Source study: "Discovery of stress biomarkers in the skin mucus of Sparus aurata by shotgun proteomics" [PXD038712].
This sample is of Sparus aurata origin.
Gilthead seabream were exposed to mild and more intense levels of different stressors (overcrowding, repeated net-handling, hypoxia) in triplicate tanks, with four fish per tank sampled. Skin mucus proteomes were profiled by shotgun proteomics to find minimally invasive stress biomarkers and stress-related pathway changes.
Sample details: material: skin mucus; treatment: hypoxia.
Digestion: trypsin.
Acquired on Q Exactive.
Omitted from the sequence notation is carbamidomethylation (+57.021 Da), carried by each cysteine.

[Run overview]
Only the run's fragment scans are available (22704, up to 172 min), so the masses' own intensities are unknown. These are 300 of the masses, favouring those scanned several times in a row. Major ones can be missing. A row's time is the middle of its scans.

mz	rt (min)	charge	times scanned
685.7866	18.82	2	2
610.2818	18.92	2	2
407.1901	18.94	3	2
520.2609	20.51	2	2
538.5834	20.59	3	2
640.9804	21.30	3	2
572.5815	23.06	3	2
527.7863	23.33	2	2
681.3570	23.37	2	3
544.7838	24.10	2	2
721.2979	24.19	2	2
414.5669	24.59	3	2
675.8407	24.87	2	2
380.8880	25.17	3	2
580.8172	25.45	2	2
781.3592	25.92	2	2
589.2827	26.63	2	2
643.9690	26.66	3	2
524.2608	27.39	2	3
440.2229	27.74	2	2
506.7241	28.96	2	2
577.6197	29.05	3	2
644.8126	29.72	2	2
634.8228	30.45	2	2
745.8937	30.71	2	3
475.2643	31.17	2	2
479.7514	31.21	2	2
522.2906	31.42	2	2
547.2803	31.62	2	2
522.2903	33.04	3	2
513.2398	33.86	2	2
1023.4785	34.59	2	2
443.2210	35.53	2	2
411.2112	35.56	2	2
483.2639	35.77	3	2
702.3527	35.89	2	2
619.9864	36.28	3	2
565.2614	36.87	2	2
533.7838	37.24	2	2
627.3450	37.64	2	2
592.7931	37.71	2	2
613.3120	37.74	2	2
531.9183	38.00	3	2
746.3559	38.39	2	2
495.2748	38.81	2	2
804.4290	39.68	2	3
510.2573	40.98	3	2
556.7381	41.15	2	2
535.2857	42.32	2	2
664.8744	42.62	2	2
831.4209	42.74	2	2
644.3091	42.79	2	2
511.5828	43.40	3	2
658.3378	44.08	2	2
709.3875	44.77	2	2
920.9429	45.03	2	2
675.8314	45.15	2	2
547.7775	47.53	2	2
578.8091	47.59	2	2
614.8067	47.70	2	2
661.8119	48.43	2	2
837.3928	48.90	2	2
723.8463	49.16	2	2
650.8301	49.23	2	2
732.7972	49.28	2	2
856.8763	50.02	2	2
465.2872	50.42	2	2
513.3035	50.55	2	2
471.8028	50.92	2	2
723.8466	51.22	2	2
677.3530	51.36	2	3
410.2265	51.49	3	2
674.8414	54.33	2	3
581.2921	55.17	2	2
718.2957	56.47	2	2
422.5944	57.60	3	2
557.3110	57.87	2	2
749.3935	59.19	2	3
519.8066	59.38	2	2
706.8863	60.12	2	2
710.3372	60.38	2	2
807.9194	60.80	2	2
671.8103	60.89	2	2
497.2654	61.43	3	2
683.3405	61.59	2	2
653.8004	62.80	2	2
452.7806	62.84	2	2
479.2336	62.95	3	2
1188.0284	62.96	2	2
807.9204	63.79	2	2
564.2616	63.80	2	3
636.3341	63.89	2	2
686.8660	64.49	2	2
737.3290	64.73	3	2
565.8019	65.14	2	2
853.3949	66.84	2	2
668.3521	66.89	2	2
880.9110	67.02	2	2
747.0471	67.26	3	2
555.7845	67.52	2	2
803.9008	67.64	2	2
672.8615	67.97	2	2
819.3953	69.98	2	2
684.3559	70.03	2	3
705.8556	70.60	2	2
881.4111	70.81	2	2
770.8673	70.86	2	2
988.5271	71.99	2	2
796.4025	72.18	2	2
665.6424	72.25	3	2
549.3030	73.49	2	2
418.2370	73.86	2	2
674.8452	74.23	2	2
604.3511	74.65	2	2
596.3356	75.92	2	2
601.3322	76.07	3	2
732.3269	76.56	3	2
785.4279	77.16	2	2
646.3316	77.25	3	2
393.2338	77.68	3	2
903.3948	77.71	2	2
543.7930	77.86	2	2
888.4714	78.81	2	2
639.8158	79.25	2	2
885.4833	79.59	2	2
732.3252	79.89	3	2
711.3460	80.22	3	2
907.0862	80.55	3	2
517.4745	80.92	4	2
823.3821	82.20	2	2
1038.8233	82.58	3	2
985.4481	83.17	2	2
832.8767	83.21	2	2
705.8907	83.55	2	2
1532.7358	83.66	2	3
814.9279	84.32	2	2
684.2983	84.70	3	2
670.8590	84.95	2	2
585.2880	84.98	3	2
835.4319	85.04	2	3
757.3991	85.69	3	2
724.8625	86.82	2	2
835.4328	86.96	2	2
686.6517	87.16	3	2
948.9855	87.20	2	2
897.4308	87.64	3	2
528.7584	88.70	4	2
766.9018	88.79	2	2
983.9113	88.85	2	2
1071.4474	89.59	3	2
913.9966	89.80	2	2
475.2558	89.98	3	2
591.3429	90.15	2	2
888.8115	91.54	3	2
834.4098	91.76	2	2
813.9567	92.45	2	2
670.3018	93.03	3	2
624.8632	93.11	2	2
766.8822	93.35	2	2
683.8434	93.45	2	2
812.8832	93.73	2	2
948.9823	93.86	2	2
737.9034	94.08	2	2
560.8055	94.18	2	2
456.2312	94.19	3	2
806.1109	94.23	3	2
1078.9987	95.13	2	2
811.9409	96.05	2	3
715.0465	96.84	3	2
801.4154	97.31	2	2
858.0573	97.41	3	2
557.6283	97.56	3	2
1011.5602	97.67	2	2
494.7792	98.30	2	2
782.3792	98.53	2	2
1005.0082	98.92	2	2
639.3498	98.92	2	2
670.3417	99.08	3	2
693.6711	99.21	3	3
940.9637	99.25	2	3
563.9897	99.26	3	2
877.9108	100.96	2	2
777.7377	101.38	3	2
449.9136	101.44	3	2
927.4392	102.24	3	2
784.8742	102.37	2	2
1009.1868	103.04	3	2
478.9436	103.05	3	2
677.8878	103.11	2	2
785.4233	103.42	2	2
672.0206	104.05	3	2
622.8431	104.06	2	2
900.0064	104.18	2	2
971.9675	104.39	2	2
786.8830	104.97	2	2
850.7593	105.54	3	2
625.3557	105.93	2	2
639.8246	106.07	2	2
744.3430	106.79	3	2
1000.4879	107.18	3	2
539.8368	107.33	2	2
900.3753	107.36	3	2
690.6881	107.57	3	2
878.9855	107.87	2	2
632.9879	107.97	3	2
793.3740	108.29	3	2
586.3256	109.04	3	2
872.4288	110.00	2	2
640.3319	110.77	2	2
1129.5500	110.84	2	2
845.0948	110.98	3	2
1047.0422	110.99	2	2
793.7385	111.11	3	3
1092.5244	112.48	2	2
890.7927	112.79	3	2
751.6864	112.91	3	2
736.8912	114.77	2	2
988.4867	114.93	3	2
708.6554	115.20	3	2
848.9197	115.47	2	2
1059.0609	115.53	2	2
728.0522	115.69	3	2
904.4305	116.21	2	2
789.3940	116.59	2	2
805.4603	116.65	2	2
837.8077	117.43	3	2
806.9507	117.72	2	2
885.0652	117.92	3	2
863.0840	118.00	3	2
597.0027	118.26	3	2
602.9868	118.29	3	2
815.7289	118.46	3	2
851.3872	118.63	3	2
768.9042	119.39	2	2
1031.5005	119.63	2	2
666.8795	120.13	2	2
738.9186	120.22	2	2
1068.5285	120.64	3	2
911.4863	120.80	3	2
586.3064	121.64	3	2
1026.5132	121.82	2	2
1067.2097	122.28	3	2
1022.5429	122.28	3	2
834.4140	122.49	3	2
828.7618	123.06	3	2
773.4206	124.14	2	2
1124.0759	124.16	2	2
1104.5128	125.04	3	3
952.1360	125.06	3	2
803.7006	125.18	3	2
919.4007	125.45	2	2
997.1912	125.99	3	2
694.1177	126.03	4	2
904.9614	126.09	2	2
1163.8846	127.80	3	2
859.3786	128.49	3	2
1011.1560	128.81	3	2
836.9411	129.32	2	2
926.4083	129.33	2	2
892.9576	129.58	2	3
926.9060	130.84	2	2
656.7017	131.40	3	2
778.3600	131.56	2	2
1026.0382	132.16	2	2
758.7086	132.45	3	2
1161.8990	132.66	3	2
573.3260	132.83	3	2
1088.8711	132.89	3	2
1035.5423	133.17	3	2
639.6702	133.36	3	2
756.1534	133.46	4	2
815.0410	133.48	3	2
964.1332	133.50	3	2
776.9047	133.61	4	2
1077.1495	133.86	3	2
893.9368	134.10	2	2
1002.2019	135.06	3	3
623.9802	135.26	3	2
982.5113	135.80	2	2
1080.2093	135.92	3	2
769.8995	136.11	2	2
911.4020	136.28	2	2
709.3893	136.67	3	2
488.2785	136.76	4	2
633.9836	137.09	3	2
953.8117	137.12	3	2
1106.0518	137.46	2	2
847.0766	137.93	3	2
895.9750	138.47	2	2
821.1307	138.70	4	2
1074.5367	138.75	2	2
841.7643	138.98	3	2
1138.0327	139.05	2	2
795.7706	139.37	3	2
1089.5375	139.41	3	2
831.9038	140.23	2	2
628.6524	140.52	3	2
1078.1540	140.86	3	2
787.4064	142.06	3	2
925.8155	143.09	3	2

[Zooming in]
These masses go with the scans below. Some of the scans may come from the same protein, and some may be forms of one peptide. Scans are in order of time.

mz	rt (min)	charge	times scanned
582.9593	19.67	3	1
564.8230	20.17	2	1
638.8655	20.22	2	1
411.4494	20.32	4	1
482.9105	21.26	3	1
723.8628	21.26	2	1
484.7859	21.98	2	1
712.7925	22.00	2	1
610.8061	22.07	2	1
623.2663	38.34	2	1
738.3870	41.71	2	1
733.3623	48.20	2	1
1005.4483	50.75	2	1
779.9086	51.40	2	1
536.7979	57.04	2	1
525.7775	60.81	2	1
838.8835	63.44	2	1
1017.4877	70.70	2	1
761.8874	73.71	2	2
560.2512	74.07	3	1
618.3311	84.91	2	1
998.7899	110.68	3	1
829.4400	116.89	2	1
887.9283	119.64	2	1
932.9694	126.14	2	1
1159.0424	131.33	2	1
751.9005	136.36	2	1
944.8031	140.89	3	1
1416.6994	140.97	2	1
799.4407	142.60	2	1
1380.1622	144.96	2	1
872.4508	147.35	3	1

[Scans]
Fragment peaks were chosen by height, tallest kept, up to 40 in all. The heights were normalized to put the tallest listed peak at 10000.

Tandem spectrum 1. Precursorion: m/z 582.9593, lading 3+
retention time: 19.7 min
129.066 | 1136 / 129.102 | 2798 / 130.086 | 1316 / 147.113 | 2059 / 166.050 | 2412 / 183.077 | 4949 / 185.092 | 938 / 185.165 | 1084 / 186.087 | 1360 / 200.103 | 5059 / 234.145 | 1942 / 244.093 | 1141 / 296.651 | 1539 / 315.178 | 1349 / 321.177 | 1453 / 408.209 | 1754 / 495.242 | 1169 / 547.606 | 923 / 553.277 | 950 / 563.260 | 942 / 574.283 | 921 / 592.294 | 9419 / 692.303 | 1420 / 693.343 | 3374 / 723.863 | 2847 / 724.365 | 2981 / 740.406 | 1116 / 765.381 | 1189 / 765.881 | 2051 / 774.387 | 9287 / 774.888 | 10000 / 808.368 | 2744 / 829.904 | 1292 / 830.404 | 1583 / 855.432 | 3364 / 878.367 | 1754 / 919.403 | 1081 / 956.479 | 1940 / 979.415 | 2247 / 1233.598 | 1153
Candidate: AQTGRPSLQDTPSSSSK
Reliability: 0.99
Lower-ranked matches: none in contention
Source protein: Pyridoxal-dependent decarboxylase domain-containing protein 1 (PDXDC1, A0A671V460)
Fragment ions: 129.102 y1-H2O, 130.086 y1-NH3, 147.113 y1, 183.077 b2-NH3, 185.092 internal-PS, 200.103 b2, 234.145 y2, 244.093 internal-QD, 296.651 y6 2+, 315.178 internal-TGR, 321.177 y3, 408.209 y4, 495.242 y5, 574.283 y6-H2O, 592.294 y6, 693.343 y7, 723.863 y14 2+, 724.365 y14 2+ isotope, 765.381 y15-H2O 2+, 765.881 y15-NH3 2+, 774.387 y15 2+, 774.888 y15 2+ isotope, 808.368 y8, 829.904 y16-NH3 2+, 830.404 y16-NH3 2+ isotope, 919.403 y9-NH3, 1233.598 y12

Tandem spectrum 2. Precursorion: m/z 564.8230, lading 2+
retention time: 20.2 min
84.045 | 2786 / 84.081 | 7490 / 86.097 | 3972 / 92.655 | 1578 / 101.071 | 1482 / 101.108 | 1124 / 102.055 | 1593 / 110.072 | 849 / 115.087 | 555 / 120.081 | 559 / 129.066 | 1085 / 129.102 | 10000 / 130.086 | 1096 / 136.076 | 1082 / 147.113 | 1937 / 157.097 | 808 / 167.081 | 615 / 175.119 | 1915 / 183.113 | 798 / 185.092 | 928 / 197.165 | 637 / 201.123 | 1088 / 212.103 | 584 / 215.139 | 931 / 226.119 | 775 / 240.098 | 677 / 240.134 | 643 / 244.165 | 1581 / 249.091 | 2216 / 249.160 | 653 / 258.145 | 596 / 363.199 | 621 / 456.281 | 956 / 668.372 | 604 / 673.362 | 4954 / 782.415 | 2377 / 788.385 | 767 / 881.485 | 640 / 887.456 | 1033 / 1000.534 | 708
Candidate: KLVDPTTAQR
Reliability: 0.99
Lower-ranked matches: none in contention
Source protein: Envoplakin a (evpla, A0A671YGU6)
Fragment ions: 84.045 imm(Q-NH3), 84.081 imm(K-NH3), 86.097 imm(L/I), 101.071 imm(Q), 101.108 a1, 175.119 y1, 456.281 b4, 673.362 y6, 788.385 y7, 887.456 y8, 1000.534 y9

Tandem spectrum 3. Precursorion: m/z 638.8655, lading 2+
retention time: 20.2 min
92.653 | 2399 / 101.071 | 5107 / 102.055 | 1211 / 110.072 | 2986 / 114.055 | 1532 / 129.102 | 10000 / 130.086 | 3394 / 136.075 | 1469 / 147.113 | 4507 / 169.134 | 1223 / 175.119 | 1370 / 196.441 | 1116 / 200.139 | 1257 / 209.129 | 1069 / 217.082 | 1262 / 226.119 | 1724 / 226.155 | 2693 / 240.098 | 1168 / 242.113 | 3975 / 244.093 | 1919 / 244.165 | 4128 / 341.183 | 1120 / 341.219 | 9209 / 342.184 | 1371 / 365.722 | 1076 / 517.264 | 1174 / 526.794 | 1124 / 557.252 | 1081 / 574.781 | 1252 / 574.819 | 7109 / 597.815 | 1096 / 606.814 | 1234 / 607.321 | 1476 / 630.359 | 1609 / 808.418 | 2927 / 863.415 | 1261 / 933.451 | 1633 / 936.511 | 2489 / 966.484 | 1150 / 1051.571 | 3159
Candidate: KPPGPTASSLPPK
Reliability: 0.90
Lower-ranked matches: none in contention
Source protein: Envoplakin-like (LOC115575925, A0A671U1Y1)
Fragment ions: 129.102 y1-H2O, 130.086 y1-NH3, 147.113 y1, 209.129 b2-NH3, 226.155 b2, 244.165 y2, 341.219 y3, 574.819 y12 2+, 630.359 p-NH3 2+, 936.511 b10, 1051.571 y11

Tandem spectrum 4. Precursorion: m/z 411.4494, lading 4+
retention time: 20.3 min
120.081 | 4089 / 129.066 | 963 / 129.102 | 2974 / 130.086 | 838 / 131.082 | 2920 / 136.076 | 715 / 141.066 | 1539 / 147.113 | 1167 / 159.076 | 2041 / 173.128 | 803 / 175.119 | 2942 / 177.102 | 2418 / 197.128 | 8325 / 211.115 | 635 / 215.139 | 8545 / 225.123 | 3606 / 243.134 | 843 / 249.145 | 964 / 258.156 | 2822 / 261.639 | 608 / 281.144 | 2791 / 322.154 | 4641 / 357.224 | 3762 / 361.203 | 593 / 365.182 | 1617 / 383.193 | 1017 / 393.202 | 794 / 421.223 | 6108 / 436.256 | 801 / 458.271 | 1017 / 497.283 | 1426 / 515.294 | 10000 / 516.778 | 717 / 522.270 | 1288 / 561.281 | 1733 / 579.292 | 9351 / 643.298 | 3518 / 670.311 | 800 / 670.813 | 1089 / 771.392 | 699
Candidate: VGFSTQDHKPCNPR
Reliability: 0.90
Lower-ranked matches: none in contention
Source protein: Protein phosphatase 1B (ppm1bb, A0A671YX04)
Fragment ions: 120.081 imm(F), 129.102 a2, 175.119 y1, 322.154 y5 2+, 643.298 y5, 670.311 y11 2+, 670.813 y11 2+ isotope, 771.392 y6

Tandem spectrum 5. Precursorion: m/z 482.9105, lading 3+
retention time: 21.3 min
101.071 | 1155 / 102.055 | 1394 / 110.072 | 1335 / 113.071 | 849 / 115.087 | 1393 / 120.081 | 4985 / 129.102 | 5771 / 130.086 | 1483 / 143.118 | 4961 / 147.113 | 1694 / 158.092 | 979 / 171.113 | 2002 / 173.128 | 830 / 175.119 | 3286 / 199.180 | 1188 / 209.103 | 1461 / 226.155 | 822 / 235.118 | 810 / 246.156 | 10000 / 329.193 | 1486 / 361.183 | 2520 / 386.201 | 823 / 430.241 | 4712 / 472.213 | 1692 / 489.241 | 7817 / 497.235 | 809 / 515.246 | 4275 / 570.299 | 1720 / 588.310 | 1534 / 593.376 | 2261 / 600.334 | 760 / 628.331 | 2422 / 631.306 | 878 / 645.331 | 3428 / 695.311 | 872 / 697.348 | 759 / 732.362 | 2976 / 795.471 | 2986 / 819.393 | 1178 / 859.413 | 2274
Candidate: KGEAELSSGVQDAR
Reliability: 0.99
Lower-ranked matches: none in contention
Source protein: ADP-ribosylation factor-like 9 (arl9, A0A671UW07)
Fragment ions: 101.071 imm(Q), 102.055 imm(E), 158.092 y1-NH3, 175.119 y1, 246.156 y2, 361.183 y3, 386.201 b4, 472.213 y4-NH3, 489.241 y4, 497.235 b5-H2O, 515.246 b5, 570.299 y5-H2O, 588.310 y5, 600.334 a6, 628.331 b6, 631.306 y12 2+, 645.331 y6, 697.348 b7-H2O, 732.362 y7, 819.393 y8, 859.413 b9

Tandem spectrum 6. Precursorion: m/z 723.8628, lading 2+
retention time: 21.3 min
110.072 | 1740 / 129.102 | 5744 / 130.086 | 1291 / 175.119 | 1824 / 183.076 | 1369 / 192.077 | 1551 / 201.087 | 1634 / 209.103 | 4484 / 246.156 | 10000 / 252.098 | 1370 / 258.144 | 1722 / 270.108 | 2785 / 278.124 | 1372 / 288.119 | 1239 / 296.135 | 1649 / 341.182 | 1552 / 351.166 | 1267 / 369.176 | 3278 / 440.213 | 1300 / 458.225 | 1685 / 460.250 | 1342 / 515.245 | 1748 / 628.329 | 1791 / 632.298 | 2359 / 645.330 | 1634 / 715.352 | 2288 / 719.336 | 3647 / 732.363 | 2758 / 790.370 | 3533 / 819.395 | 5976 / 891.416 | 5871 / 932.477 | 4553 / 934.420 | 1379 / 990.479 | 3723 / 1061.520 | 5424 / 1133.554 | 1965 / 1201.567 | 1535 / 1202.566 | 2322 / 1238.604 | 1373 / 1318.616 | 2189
Same neutral mass as scan 5, at another charge and at about the same time. Shared peaks include that scan's b5, b6, y1, y2, y6, y7 and y8.
Candidate: KGEAELSSGVQDAR
Reliability: 0.99
Lower-ranked matches: none in contention
Source protein: ADP-ribosylation factor-like 9 (arl9, A0A671UW07)
Fragment ions: 175.119 y1, 183.076 internal-EA-H2O, 201.087 internal-EA, 246.156 y2, 369.176 b4-NH3, 458.225 y9-NH3 2+, 515.245 b5, 628.329 b6, 645.330 y6, 732.363 y7, 819.395 y8, 932.477 y9, 1061.520 y10, 1201.567 b12, 1318.616 y13

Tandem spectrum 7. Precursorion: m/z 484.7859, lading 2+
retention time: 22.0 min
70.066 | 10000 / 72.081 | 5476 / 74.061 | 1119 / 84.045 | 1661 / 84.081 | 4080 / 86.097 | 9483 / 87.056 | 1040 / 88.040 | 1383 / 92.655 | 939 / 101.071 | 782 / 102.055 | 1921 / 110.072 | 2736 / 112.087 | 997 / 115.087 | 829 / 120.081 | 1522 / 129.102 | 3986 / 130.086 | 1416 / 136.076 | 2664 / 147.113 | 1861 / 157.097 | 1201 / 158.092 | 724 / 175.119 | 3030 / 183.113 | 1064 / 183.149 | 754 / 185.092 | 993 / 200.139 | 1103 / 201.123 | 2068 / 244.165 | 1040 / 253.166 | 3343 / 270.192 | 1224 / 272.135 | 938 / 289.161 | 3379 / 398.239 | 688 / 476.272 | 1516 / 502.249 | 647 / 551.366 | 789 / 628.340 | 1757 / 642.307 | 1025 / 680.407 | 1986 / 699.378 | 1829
Candidate: LRAPLENR
Reliability: 0.99
Lower-ranked matches: none in contention
Source protein: a variant or close relative of Envoplakin-like (LOC115575925, A0A671U1Y1)
Fragment ions: 70.066 imm(P), 84.045 imm(E-H2O), 86.097 imm(L/I), 87.056 imm(N), 102.055 imm(E), 112.087 imm(R-NH3), 158.092 y1-NH3, 175.119 y1, 253.166 b2-NH3, 270.192 b2, 272.135 y2-NH3, 289.161 y2, 476.272 p-NH3 2+, 551.366 b5, 628.340 y5, 680.407 b6, 699.378 y6

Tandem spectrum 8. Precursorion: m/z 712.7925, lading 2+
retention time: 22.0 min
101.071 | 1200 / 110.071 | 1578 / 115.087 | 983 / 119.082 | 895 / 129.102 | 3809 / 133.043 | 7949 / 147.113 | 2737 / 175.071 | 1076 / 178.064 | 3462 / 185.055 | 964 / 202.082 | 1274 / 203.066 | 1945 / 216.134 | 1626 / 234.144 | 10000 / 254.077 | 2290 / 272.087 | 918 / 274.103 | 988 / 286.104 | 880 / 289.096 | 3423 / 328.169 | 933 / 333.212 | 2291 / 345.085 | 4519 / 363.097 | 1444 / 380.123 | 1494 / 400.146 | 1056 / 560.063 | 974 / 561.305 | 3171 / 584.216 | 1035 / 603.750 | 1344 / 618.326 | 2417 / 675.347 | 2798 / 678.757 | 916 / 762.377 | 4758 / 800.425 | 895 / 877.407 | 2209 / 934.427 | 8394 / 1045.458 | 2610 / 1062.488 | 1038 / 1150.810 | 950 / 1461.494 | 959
Candidate: DSCQGDSGGPMVSK
Reliability: 0.99
Lower-ranked matches: none in contention
Source protein: Zgc:100868 (A0A671XQY2)
Fragment ions: 101.071 imm(Q), 129.102 y1-H2O, 133.043 imm(C(cam)), 147.113 y1, 175.071 a2, 185.055 b2-H2O, 202.082 internal-SGG, 203.066 b2, 216.134 y2-H2O, 234.144 y2, 289.096 internal-CQ, 328.169 internal-PMV, 333.212 y3, 345.085 b3-H2O, 363.097 b3, 561.305 y5, 618.326 y6, 675.347 y7, 762.377 y8, 877.407 y9, 934.427 y10, 1045.458 y11-NH3, 1062.488 y11

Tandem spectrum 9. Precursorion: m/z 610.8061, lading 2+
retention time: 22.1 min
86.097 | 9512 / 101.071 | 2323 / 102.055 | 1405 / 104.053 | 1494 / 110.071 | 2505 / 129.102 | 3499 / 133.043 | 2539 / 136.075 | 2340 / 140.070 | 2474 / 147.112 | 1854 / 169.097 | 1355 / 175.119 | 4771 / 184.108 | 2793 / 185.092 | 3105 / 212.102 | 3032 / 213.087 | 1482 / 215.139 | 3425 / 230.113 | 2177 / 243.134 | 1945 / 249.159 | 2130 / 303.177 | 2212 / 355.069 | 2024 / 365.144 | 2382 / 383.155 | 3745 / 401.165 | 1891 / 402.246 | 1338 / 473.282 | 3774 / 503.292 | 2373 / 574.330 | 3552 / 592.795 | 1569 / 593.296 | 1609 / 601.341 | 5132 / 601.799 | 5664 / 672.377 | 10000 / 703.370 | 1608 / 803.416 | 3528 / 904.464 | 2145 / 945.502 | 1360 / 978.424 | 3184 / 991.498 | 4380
Candidate: QTSTMAQAVQR
Reliability: 0.99
Lower-ranked matches: none in contention
Source protein: Envoplakin-like (LOC115575925, A0A671U1Y1)
Fragment ions: 101.071 a1, 104.053 imm(M), 175.119 y1, 212.102 b2-H2O, 213.087 b2-NH3, 230.113 b2, 303.177 y2, 401.165 b4-NH3, 402.246 y3, 473.282 y4, 601.341 y5, 601.799 p-H2O 2+, 672.377 y6, 803.416 y7, 904.464 y8, 991.498 y9
Looks chimeric with: IEDCEAGTVAR [z=2] - 243.134 b2, 503.292 y5, 574.330 y6, 703.370 y7, 978.424 y9

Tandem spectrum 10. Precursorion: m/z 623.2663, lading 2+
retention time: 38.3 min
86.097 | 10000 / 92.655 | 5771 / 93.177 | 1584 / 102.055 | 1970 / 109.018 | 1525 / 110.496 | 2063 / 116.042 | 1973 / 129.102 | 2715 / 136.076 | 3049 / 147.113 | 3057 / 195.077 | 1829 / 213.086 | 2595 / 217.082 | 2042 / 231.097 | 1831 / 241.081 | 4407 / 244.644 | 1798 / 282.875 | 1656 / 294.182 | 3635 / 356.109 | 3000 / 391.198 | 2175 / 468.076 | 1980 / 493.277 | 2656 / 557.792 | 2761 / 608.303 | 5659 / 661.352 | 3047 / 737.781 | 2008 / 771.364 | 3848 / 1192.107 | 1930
Candidate: EEDTYDAQFK
Reliability: 0.99
Lower-ranked matches: none in contention
Source protein: Serpin B6 (LOC115569722, A0A671Z2S3)
Fragment ions: 102.055 a1, 129.102 y1-H2O, 136.076 imm(Y), 147.113 y1, 217.082 internal-DT, 231.097 a2, 241.081 b2-H2O, 294.182 y2, 356.109 b3-H2O, 493.277 y4, 608.303 y5, 771.364 y6

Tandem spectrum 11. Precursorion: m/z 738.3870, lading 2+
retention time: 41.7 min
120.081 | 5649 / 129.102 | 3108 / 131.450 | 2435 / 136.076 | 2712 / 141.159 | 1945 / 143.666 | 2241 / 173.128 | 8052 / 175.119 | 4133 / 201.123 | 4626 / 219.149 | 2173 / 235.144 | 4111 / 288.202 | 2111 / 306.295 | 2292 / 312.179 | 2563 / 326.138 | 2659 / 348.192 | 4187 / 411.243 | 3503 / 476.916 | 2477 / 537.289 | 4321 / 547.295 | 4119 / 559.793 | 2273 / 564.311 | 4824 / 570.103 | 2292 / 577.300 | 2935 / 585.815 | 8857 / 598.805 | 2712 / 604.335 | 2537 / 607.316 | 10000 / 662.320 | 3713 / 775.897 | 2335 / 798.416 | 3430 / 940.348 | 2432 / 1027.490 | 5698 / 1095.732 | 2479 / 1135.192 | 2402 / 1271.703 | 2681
Candidate: unknown

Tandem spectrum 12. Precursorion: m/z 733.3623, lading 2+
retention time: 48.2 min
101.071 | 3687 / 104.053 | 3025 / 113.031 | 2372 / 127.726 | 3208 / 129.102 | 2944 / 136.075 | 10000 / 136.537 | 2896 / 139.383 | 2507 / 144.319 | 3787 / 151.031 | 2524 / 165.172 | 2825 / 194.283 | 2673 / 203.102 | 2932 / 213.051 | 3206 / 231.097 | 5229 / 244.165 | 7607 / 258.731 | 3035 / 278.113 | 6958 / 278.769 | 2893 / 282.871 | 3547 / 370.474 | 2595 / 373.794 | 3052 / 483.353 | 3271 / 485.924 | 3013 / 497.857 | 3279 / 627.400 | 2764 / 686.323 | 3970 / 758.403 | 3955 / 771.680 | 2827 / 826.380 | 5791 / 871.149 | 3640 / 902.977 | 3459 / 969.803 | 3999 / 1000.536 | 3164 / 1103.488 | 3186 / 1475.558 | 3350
Candidate: YNSTLEDAGATVPK
Reliability: 0.90
Lower-ranked matches: none in contention
Source protein: Envoplakin a (evpla, A0A671YGU6)
Fragment ions: 129.102 y1-H2O, 136.075 imm(Y), 244.165 y2, 278.113 b2, 758.403 y8, 1000.536 y10

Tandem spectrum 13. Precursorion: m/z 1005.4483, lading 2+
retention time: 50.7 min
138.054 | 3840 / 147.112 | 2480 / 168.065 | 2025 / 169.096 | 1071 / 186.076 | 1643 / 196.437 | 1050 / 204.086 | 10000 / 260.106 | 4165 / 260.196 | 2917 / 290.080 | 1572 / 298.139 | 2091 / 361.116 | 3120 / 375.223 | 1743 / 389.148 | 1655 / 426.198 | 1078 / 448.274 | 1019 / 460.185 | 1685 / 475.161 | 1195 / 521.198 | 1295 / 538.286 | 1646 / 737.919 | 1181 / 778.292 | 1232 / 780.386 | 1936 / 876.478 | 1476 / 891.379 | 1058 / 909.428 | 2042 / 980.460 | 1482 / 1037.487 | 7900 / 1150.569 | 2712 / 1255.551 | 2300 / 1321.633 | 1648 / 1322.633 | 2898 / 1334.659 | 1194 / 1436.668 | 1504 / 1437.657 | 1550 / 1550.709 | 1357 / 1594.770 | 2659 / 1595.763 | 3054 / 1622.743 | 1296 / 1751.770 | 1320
Candidate: VCEANDGNIGAENQYDIK
Reliability: 0.99
Lower-ranked matches: none in contention
Source protein: a variant or close relative of Uncharacterized protein (A0A671VDG2)
Fragment ions: 147.112 y1, 260.106 b2, 260.196 y2, 290.080 internal-CE, 361.116 internal-CEA, 375.223 y3, 389.148 b3, 460.185 b4, 475.161 internal-CEAN, 521.198 internal-NQYD, 538.286 y4, 780.386 y6, 909.428 y7, 980.460 y8, 1037.487 y9, 1150.569 y10, 1321.633 y12, 1436.668 y13, 1550.709 y14

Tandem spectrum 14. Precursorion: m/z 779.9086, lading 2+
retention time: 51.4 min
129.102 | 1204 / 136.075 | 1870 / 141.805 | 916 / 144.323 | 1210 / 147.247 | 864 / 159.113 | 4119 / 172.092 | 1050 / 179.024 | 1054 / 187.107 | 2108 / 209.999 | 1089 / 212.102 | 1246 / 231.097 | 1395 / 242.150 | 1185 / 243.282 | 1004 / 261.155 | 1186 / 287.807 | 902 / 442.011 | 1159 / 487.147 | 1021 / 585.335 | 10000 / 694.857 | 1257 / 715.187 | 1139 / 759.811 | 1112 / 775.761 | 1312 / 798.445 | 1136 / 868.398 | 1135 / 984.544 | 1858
Candidate: SVTEGTSVNVPNINK
Reliability: 0.90
Lower-ranked matches: none in contention
Source protein: a variant or close relative of MHC class II alpha antigen (Spau-DAA, Q4U1C0)
Fragment ions: 129.102 y1-H2O, 159.113 a2, 187.107 b2, 212.102 internal-PN, 231.097 internal-TE, 261.155 y2, 585.335 y5, 798.445 y7, 984.544 y9

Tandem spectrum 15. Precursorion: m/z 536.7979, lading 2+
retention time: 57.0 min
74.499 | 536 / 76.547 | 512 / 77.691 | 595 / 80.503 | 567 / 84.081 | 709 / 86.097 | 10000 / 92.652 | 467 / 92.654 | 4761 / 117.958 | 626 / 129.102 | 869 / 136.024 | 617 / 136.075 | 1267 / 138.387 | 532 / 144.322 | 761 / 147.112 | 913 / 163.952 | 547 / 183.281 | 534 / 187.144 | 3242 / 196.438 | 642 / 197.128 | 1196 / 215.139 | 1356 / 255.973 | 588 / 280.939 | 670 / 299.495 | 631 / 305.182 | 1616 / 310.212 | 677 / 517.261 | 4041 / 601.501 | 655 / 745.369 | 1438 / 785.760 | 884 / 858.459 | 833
Candidate: ITILDPDTGK
Reliability: 0.99
Lower-ranked matches: none in contention
Source protein: Envoplakin a (evpla, A0A671YGU6)
Fragment ions: 84.081 imm(K-NH3), 86.097 imm(L/I), 129.102 y1-H2O, 147.112 y1, 187.144 a2, 197.128 b2-H2O, 215.139 b2, 305.182 y3, 310.212 b3-H2O, 517.261 y5, 745.369 y7, 858.459 y8

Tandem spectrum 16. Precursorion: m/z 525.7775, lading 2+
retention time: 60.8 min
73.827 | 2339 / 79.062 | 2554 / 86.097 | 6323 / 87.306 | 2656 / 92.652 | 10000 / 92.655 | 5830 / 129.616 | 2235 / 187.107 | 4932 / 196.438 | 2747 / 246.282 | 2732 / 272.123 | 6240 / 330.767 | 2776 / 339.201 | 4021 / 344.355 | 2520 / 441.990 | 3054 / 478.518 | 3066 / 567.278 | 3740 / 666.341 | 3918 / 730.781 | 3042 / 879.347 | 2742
Candidate: VDGLVSGFEK
Reliability: 0.90
Lower-ranked matches: none in contention
Source protein: Envoplakin a (evpla, A0A671YGU6)
Fragment ions: 86.097 imm(L/I), 187.107 a2, 272.123 b3, 567.278 y5, 666.341 y6

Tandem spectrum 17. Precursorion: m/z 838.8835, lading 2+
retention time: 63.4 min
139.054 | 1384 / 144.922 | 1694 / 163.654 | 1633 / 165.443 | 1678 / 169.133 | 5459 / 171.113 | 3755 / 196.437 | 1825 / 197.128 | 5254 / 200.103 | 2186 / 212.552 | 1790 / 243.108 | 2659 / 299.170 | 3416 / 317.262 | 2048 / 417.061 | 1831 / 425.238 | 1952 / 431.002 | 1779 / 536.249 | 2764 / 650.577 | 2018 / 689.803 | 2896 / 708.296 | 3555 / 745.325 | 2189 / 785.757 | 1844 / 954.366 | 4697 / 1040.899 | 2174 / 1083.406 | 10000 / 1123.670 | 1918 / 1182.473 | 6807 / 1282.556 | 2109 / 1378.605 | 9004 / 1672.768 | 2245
Candidate: VAQPVVEMDGDEMTR
Reliability: 0.99
Lower-ranked matches: none in contention
Source protein: Isocitrate dehydrogenase [NADP] (IDH2, A0A671XGY4)
Fragment ions: 169.133 internal-PV-CO, 171.113 b2, 197.128 internal-PV, 200.103 internal-AQ, 299.170 b3, 425.238 internal-PVVE, 536.249 y4, 689.803 y12 2+, 708.296 y6, 745.325 y13-NH3 2+, 954.366 y8, 1083.406 y9, 1182.473 y10, 1378.605 y12

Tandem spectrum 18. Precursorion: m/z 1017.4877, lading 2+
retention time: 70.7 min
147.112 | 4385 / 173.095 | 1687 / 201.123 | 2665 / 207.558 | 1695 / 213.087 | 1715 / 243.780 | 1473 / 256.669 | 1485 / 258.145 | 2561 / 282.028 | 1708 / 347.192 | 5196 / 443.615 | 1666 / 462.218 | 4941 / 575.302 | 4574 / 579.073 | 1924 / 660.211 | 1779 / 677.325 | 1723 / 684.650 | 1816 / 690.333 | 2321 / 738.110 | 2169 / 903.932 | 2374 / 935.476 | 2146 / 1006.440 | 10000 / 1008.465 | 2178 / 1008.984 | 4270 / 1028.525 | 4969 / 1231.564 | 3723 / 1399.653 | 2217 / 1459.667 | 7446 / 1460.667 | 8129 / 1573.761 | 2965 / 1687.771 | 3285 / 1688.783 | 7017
Candidate: EVTEFERDPQLDIDAEK
Reliability: 0.90
Lower-ranked matches: none in contention
Source protein: Envoplakin a (evpla, A0A671YGU6)
Fragment ions: 147.112 y1, 201.123 a2, 213.087 internal-DP, 258.145 y2-H2O, 347.192 y3, 462.218 y4, 575.302 y5, 690.333 y6, 1006.440 b8, 1028.525 y9, 1231.564 b10, 1459.667 b12, 1460.667 b12 isotope, 1687.771 b14

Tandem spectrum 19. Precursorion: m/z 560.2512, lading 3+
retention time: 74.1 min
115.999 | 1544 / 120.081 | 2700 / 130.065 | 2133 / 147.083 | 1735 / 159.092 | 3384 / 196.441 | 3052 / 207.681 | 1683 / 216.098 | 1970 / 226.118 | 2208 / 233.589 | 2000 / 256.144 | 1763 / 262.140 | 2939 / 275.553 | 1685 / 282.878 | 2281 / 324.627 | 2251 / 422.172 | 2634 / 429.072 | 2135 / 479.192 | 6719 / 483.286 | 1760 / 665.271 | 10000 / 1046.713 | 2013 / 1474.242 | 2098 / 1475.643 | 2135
Candidate: ADSQVEEAAIWGCDK
Reliability: 0.90
Lower-ranked matches: none in contention
Source protein: Profilin (LOC115578193, A0A671WUP5)
Fragment ions: 159.092 imm(W), 216.098 internal-SQ, 262.140 y2, 324.627 y5-NH3 2+, 422.172 y3, 479.192 y4, 665.271 y5, 1475.643 y13-NH3

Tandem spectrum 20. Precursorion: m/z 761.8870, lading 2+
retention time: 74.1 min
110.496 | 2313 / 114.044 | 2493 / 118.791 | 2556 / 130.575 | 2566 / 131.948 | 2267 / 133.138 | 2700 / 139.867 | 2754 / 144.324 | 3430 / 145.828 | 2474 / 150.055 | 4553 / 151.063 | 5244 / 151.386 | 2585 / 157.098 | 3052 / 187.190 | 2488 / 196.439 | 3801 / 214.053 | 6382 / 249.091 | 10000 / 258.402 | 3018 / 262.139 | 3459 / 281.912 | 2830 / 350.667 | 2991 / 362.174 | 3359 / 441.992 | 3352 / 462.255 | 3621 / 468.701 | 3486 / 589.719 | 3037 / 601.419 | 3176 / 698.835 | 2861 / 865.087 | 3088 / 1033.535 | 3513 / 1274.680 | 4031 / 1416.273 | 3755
Candidate: TM(+15.99)LQSEELLTVDK
Reliability: 0.90
Lower-ranked matches: none in contention
Source protein: a variant or close relative of Envoplakin-like (LOC115575925, A0A671U1Y1)
Fragment ions: 249.091 b2, 262.139 y2, 362.174 b3, 462.255 y4, 1033.535 y9, 1274.680 y11

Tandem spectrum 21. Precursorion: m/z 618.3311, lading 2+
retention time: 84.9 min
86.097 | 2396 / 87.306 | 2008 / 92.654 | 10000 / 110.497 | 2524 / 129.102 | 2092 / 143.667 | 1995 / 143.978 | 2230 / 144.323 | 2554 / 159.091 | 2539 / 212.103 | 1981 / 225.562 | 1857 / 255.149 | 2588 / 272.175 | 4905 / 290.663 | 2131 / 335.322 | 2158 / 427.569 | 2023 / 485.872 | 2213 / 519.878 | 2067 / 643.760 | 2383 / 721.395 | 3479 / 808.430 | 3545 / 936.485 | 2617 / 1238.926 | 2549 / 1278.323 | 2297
Candidate: WIQSGVVSFGR
Reliability: 0.90
Lower-ranked matches: none in contention
Source protein: Zgc:100868 (A0A671XQY2)
Fragment ions: 86.097 imm(L/I), 159.091 imm(W), 272.175 a2, 721.395 y7, 808.430 y8, 936.485 y9

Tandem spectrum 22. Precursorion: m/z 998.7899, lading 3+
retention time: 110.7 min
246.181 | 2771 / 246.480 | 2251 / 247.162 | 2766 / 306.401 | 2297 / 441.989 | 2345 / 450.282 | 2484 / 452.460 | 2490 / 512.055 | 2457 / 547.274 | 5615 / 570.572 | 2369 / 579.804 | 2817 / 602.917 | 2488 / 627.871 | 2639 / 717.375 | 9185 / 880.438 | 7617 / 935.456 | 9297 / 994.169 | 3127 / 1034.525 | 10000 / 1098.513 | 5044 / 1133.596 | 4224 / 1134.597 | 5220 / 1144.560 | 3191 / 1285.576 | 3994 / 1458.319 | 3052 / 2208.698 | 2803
Candidate: DVLHQDINVVGCSASDGESMYGLDGEVK
Reliability: 0.90
Lower-ranked matches: none in contention
Source protein: MHC class II alpha antigen (Spau-DAA, Q4U1C0)
Fragment ions: 246.181 y2, 547.274 y5, 717.375 y7, 880.438 y8, 935.456 b8, 1034.525 b9, 1098.513 y10, 1133.596 b10, 1134.597 b10 isotope

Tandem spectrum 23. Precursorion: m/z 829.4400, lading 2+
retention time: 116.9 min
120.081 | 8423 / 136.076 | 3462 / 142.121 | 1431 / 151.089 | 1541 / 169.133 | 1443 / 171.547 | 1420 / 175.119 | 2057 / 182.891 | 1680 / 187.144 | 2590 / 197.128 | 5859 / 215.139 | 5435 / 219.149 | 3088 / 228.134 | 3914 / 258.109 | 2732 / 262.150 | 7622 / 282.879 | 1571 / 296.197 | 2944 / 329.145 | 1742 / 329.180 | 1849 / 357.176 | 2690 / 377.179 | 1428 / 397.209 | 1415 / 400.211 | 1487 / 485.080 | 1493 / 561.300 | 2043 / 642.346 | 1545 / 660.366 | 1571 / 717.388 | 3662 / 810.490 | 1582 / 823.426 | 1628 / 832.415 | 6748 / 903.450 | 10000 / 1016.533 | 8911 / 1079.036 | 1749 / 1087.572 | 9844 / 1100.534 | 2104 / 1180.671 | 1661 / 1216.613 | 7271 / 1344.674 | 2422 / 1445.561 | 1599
Candidate: ITVQEALADNLIDSR
Reliability: 0.99
Lower-ranked matches: none in contention
Source protein: Envoplakin-like (LOC115575925, A0A671U1Y1)
Fragment ions: 175.119 y1, 187.144 a2, 197.128 b2-H2O, 215.139 b2, 228.134 internal-VQ, 258.109 internal-QE, 262.150 y2, 296.197 b3-H2O, 329.145 internal-QEA, 329.180 internal-TVQ, 357.176 internal-VQE, 377.179 y3, 642.346 b6, 717.388 y6, 832.415 y7, 903.450 y8, 1016.533 y9, 1087.572 y10, 1216.613 y11, 1344.674 y12

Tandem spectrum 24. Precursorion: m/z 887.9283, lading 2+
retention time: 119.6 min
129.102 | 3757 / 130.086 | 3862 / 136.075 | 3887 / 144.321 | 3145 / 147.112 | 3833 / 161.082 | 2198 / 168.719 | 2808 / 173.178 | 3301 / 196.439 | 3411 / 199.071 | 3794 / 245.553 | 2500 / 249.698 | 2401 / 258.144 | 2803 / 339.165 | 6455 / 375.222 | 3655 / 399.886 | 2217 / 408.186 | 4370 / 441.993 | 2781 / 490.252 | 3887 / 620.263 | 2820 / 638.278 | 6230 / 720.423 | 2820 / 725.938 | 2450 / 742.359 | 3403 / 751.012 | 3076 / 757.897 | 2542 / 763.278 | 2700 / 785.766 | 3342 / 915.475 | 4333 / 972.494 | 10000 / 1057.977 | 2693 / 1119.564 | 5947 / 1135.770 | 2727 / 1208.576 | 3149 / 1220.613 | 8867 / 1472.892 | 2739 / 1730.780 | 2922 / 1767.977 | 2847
Candidate: (-17.03)-QLNSETFGPNLTDVEK
Reliability: 0.99
Lower-ranked matches: none in contention
Source protein: Envoplakin-like (LOC115575925, A0A671U1Y1)
Fragment ions: 129.102 y1-H2O, 130.086 y1-NH3, 147.112 y1, 258.144 y2-H2O, 339.165 b3, 375.222 y3, 408.186 b4-H2O, 490.252 y4, 638.278 b6-H2O, 915.475 y8, 972.494 y9, 1119.564 y10, 1220.613 y11

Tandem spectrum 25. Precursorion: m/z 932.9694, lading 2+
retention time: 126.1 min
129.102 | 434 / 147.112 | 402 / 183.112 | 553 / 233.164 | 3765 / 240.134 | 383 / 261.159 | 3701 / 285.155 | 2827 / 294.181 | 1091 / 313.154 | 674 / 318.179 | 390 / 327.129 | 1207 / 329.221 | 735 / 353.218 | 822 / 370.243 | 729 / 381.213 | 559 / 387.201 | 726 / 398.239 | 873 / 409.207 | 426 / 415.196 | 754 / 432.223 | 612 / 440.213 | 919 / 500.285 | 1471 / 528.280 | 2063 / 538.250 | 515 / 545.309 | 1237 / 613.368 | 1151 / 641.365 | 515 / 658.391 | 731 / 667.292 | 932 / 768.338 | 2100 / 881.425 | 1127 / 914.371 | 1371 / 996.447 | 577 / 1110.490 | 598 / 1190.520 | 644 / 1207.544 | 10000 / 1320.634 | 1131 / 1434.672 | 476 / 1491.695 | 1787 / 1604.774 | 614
Candidate: LFIGNLPNDITEEDFK
Reliability: 0.99
Lower-ranked matches: none in contention
Source protein: Splicing factor proline/glutamine-rich (sfpq, A0A671YVS8)
Fragment ions: 129.102 y1-H2O, 147.112 y1, 233.164 a2, 261.159 b2, 285.155 internal-IGN, 294.181 y2, 318.179 internal-FIG, 327.129 internal-PND, 398.239 internal-IGNL, 409.207 y3, 432.223 internal-FIGN, 440.213 internal-LPND, 528.280 b5-NH3, 538.250 y4, 545.309 b5, 641.365 b6-NH3, 658.391 b6, 667.292 y5, 768.338 y6, 881.425 y7, 996.447 y8, 1110.490 y9, 1190.520 y10-NH3, 1207.544 y10, 1320.634 y11, 1434.672 y12, 1491.695 y13, 1604.774 y14

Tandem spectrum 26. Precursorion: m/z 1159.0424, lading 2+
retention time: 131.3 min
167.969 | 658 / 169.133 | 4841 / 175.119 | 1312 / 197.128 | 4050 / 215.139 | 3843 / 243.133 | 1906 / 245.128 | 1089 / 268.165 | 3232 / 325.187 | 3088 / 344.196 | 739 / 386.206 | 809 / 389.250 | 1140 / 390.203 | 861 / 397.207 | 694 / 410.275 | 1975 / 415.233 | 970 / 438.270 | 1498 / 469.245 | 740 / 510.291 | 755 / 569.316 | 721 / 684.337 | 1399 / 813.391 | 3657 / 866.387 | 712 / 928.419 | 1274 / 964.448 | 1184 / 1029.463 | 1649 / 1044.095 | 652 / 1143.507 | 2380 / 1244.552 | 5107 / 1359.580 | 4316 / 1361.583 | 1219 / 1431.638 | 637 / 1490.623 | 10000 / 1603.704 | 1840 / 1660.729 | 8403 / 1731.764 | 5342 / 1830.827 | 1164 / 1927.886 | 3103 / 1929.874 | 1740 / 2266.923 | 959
Candidate: EIFPVAGIMDTNTDTCYTIR
Reliability: 0.99
Lower-ranked matches: none in contention
Source protein: Envoplakin a (evpla, A0A671YGU6)
Fragment ions: 169.133 internal-PV-CO, 175.119 y1, 197.128 internal-PV, 215.139 a2, 243.133 b2, 245.128 internal-FP, 268.165 internal-PVA, 325.187 internal-PVAG, 344.196 internal-FPV, 389.250 y3, 390.203 b3, 415.233 internal-FPVA, 438.270 internal-PVAGI, 469.245 b4-H2O, 813.391 y6, 866.387 y15 2+, 928.419 y7, 964.448 y17 2+, 1029.463 y8, 1143.507 y9, 1244.552 y10, 1359.580 y11, 1490.623 y12, 1603.704 y13, 1660.729 y14, 1731.764 y15, 1830.827 y16, 1927.886 y17

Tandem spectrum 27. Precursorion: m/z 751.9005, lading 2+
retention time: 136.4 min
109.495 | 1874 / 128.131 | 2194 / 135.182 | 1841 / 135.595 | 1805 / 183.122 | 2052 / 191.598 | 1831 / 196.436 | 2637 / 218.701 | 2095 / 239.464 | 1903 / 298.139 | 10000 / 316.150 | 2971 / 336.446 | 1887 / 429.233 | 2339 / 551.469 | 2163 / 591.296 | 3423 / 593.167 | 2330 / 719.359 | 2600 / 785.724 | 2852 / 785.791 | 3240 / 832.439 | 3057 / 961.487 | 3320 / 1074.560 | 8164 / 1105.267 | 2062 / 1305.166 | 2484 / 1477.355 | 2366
Candidate: DSLIIELQDSIEK
Reliability: 0.99
Lower-ranked matches: none in contention
Source protein: Envoplakin-like (LOC115575925, A0A671U1Y1)
Fragment ions: 298.139 b3-H2O, 316.150 b3, 429.233 b4, 591.296 y5, 719.359 y6, 832.439 y7, 961.487 y8, 1074.560 y9

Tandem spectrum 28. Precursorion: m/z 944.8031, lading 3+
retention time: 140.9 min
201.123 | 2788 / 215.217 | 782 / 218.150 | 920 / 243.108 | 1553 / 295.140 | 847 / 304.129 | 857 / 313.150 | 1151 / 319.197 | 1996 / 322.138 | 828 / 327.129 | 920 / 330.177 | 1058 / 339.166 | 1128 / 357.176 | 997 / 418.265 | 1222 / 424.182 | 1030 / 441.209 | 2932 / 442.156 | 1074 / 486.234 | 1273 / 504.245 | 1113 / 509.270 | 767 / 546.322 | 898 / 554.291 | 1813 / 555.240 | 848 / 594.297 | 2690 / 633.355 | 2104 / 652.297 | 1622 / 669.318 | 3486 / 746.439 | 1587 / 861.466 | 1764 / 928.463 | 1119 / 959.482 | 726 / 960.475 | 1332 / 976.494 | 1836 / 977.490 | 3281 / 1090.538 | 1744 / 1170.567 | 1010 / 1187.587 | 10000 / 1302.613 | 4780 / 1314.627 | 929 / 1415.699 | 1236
Candidate: SLSSFLDNLPTNQIDPNDDLSQVTAK
Reliability: 0.99
Lower-ranked matches: none in contention
Source protein: Envoplakin a (evpla, A0A671YGU6)
Fragment ions: 201.123 b2, 218.150 y2, 243.108 internal-NQ, 295.140 internal-PTN-H2O, 304.129 internal-SSF-H2O, 313.150 internal-PTN, 319.197 y3, 322.138 internal-SSF, 327.129 internal-DPN, 357.176 b4-H2O, 418.265 y4, 441.209 internal-PTNQ, 442.156 internal-DPND, 504.245 b5-H2O, 546.322 y5, 554.291 internal-PTNQI, 555.240 internal-PNDDL, 594.297 y11 2+, 633.355 y6, 669.318 internal-PTNQID, 746.439 y7, 861.466 y8, 959.482 b9-H2O, 976.494 y9, 977.490 b9, 1090.538 y10, 1170.567 y11-NH3, 1187.587 y11, 1302.613 y12, 1415.699 y13

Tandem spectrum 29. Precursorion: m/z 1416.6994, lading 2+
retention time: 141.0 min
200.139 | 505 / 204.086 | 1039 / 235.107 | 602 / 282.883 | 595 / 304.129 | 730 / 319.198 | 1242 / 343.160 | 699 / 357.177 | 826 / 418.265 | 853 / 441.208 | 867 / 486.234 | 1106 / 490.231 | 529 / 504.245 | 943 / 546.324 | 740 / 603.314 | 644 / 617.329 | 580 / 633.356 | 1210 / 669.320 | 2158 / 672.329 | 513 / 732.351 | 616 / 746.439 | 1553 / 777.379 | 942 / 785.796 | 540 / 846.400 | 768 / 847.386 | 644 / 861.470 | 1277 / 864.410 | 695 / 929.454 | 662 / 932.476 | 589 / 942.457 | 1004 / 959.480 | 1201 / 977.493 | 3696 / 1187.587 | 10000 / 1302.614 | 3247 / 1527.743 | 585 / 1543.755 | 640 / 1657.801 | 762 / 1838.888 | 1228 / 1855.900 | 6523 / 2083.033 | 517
The same neutral mass as scan 28, at another charge and at about the same time. Shared peaks include scan 28's y3, y4, y5, y6, y7, y8, y11 and y12.
Candidate: SLSSFLDNLPTNQIDPNDDLSQVTAK
Reliability: 0.99
Lower-ranked matches: none in contention
Source protein: Envoplakin a (evpla, A0A671YGU6)
Fragment ions: 200.139 y2-H2O, 235.107 internal-SF, 319.198 y3, 343.160 internal-LDN, 357.177 b4-H2O, 418.265 y4, 441.208 internal-PTNQ, 490.231 internal-FLDN, 504.245 b5-H2O, 546.324 y5, 617.329 b6-H2O, 633.356 y6, 669.320 internal-PTNQID, 732.351 b7-H2O, 746.439 y7, 846.400 b8-H2O, 847.386 b8-NH3, 861.470 y8, 864.410 b8, 959.480 b9-H2O, 977.493 b9, 1187.587 y11, 1302.614 y12, 1543.755 y14, 1657.801 y15, 1838.888 b17-H2O, 1855.900 y17, 2083.033 y19

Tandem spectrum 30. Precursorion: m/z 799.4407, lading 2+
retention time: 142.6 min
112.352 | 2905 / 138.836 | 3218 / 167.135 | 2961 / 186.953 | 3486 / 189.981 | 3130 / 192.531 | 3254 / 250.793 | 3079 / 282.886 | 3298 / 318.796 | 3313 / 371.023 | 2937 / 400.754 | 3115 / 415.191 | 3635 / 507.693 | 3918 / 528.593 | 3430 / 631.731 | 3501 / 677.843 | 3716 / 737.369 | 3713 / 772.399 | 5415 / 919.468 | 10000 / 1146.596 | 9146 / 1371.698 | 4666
Candidate: LLPQNIFSFYISR
Reliability: 0.90
Lower-ranked matches: none in contention
Source protein: Cathepsin D-like (napsa, A0A671WI31)
Fragment ions: 677.843 y11-NH3 2+, 772.399 y6, 919.468 y7, 1146.596 y9, 1371.698 y11

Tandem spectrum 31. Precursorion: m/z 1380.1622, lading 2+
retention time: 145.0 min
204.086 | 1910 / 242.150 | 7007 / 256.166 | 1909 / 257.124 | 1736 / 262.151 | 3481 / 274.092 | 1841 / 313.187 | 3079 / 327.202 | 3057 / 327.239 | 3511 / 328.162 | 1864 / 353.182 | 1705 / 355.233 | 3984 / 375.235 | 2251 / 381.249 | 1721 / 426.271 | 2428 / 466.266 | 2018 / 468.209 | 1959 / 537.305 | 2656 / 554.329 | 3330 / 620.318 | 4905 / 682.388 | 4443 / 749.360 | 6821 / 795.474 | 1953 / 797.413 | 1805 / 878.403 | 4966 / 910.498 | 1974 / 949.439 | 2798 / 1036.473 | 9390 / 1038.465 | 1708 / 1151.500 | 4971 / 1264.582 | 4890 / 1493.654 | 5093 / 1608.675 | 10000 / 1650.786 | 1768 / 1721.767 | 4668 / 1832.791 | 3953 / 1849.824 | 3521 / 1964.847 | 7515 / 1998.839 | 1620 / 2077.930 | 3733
Candidate: VAALAQQLDQLDNDLDSAEENMLSR
Reliability: 0.99
Lower-ranked matches: none in contention
Source protein: Envoplakin a (evpla, A0A671YGU6)
Fragment ions: 242.150 b3, 256.166 internal-AAL, 257.124 internal-QQ, 262.151 y2, 313.187 internal-LAQ, 327.202 internal-AALA, 327.239 a4, 328.162 internal-AQQ, 355.233 b4, 375.235 y3, 426.271 b5, 537.305 b6-NH3, 554.329 b6, 620.318 y5, 682.388 b7, 749.360 y6, 795.474 b8, 878.403 y7, 910.498 b9, 949.439 y8, 1036.473 y9, 1151.500 y10, 1264.582 y11, 1493.654 y13, 1608.675 y14, 1721.767 y15, 1832.791 y16-NH3, 1849.824 y16, 1964.847 y17, 2077.930 y18

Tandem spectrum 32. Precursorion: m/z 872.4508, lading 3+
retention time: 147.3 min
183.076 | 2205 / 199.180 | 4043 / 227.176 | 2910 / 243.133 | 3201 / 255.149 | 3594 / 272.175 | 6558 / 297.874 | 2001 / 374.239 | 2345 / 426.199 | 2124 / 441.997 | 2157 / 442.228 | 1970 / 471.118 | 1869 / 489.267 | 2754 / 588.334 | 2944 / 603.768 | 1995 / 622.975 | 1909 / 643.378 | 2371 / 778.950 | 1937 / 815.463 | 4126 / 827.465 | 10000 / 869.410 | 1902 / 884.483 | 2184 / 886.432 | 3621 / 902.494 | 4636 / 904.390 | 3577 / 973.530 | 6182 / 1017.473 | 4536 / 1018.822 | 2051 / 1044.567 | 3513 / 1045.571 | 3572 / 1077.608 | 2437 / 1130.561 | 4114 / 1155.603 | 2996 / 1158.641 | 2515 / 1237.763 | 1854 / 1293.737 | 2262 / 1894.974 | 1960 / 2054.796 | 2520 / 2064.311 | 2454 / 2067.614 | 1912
Candidate: LIDNDMALMLLEAQAASGGIVDLNK
Reliability: 0.90
Lower-ranked matches: none in contention
Source protein: Envoplakin-like (LOC115575925, A0A671U1Y1)
Fragment ions: 199.180 a2, 227.176 b2, 243.133 internal-LE, 374.239 y3, 442.228 internal-LEAQ, 489.267 y4, 588.334 y5, 815.463 y8, 869.410 b8-NH3, 884.483 y9-H2O, 886.432 b8, 902.494 y9, 973.530 y10, 1017.473 b9, 1044.567 y11, 1045.571 y11 isotope, 1130.561 b10, 1155.603 y12-NH3

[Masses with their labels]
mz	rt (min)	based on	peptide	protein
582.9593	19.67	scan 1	AQTGRPSLQDTPSSSSK	PDXDC1
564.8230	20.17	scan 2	KLVDPTTAQR	evpla
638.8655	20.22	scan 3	KPPGPTASSLPPK	Envoplakin-like (A0A671U1Y1)
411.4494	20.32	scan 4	VGFSTQDHKPCNPR	ppm1bb
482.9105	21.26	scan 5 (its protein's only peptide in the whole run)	KGEAELSSGVQDAR	arl9 (rests on one peptide)
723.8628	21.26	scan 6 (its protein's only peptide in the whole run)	KGEAELSSGVQDAR	arl9 (rests on one peptide)
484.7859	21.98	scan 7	LRAPLENR	a variant or close relative of Envoplakin-like (A0A671U1Y1)
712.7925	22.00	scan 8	DSCQGDSGGPMVSK	Zgc:100868 (A0A671XQY2)
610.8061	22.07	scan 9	QTSTMAQAVQR	Envoplakin-like (A0A671U1Y1)
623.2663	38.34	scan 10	EEDTYDAQFK	Serpin B6 (A0A671Z2S3)
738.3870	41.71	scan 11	unknown	-
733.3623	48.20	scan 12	YNSTLEDAGATVPK	evpla
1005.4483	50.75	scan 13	VCEANDGNIGAENQYDIK	a variant or close relative of Uncharacterized protein (A0A671VDG2)
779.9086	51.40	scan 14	SVTEGTSVNVPNINK	a variant or close relative of Spau-DAA
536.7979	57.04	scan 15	ITILDPDTGK	evpla
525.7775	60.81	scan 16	VDGLVSGFEK	evpla
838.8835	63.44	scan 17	VAQPVVEMDGDEMTR	IDH2
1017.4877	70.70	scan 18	EVTEFERDPQLDIDAEK	evpla
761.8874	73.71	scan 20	TM(+15.99)LQSEELLTVDK	a variant or close relative of Envoplakin-like (A0A671U1Y1)
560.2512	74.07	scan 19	ADSQVEEAAIWGCDK	Profilin (A0A671WUP5)
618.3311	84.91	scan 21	WIQSGVVSFGR	Zgc:100868 (A0A671XQY2)
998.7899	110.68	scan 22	DVLHQDINVVGCSASDGESMYGLDGEVK	Spau-DAA
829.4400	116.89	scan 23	ITVQEALADNLIDSR	Envoplakin-like (A0A671U1Y1)
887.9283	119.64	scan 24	(-17.03)-QLNSETFGPNLTDVEK	Envoplakin-like (A0A671U1Y1)
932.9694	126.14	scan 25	LFIGNLPNDITEEDFK	sfpq
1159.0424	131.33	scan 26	EIFPVAGIMDTNTDTCYTIR	evpla
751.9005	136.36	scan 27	DSLIIELQDSIEK	Envoplakin-like (A0A671U1Y1)
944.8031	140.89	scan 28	SLSSFLDNLPTNQIDPNDDLSQVTAK	evpla
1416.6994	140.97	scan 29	SLSSFLDNLPTNQIDPNDDLSQVTAK	evpla
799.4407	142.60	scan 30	LLPQNIFSFYISR	napsa
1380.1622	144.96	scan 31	VAALAQQLDQLDNDLDSAEENMLSR	evpla
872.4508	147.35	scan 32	LIDNDMALMLLEAQAASGGIVDLNK	Envoplakin-like (A0A671U1Y1)

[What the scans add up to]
- Scans 2, 12, 15, 16, 18, 26, 28, 29 and 31: 8 peptides of Envoplakin a (evpla, A0A671YGU6). These scans cover residues 503-527, 620-629, 737-762, 804-817, 991-1007, 1658-1667, 1782-1801 and 1807-1816 of its 1991 residues.
- Scans 3, 7, 9, 20, 23, 24, 27 and 32: 8 peptides of Envoplakin-like (LOC115575925, A0A671U1Y1) or of its close relatives.
- Scans 8 and 21: 2 peptides of Zgc:100868 (A0A671XQY2). These scans cover residues 190-203 and 208-218 of its 475 residues.
- Scans 14 and 22: 2 peptides of MHC class II alpha antigen (Spau-DAA, Q4U1C0) or of its close relatives.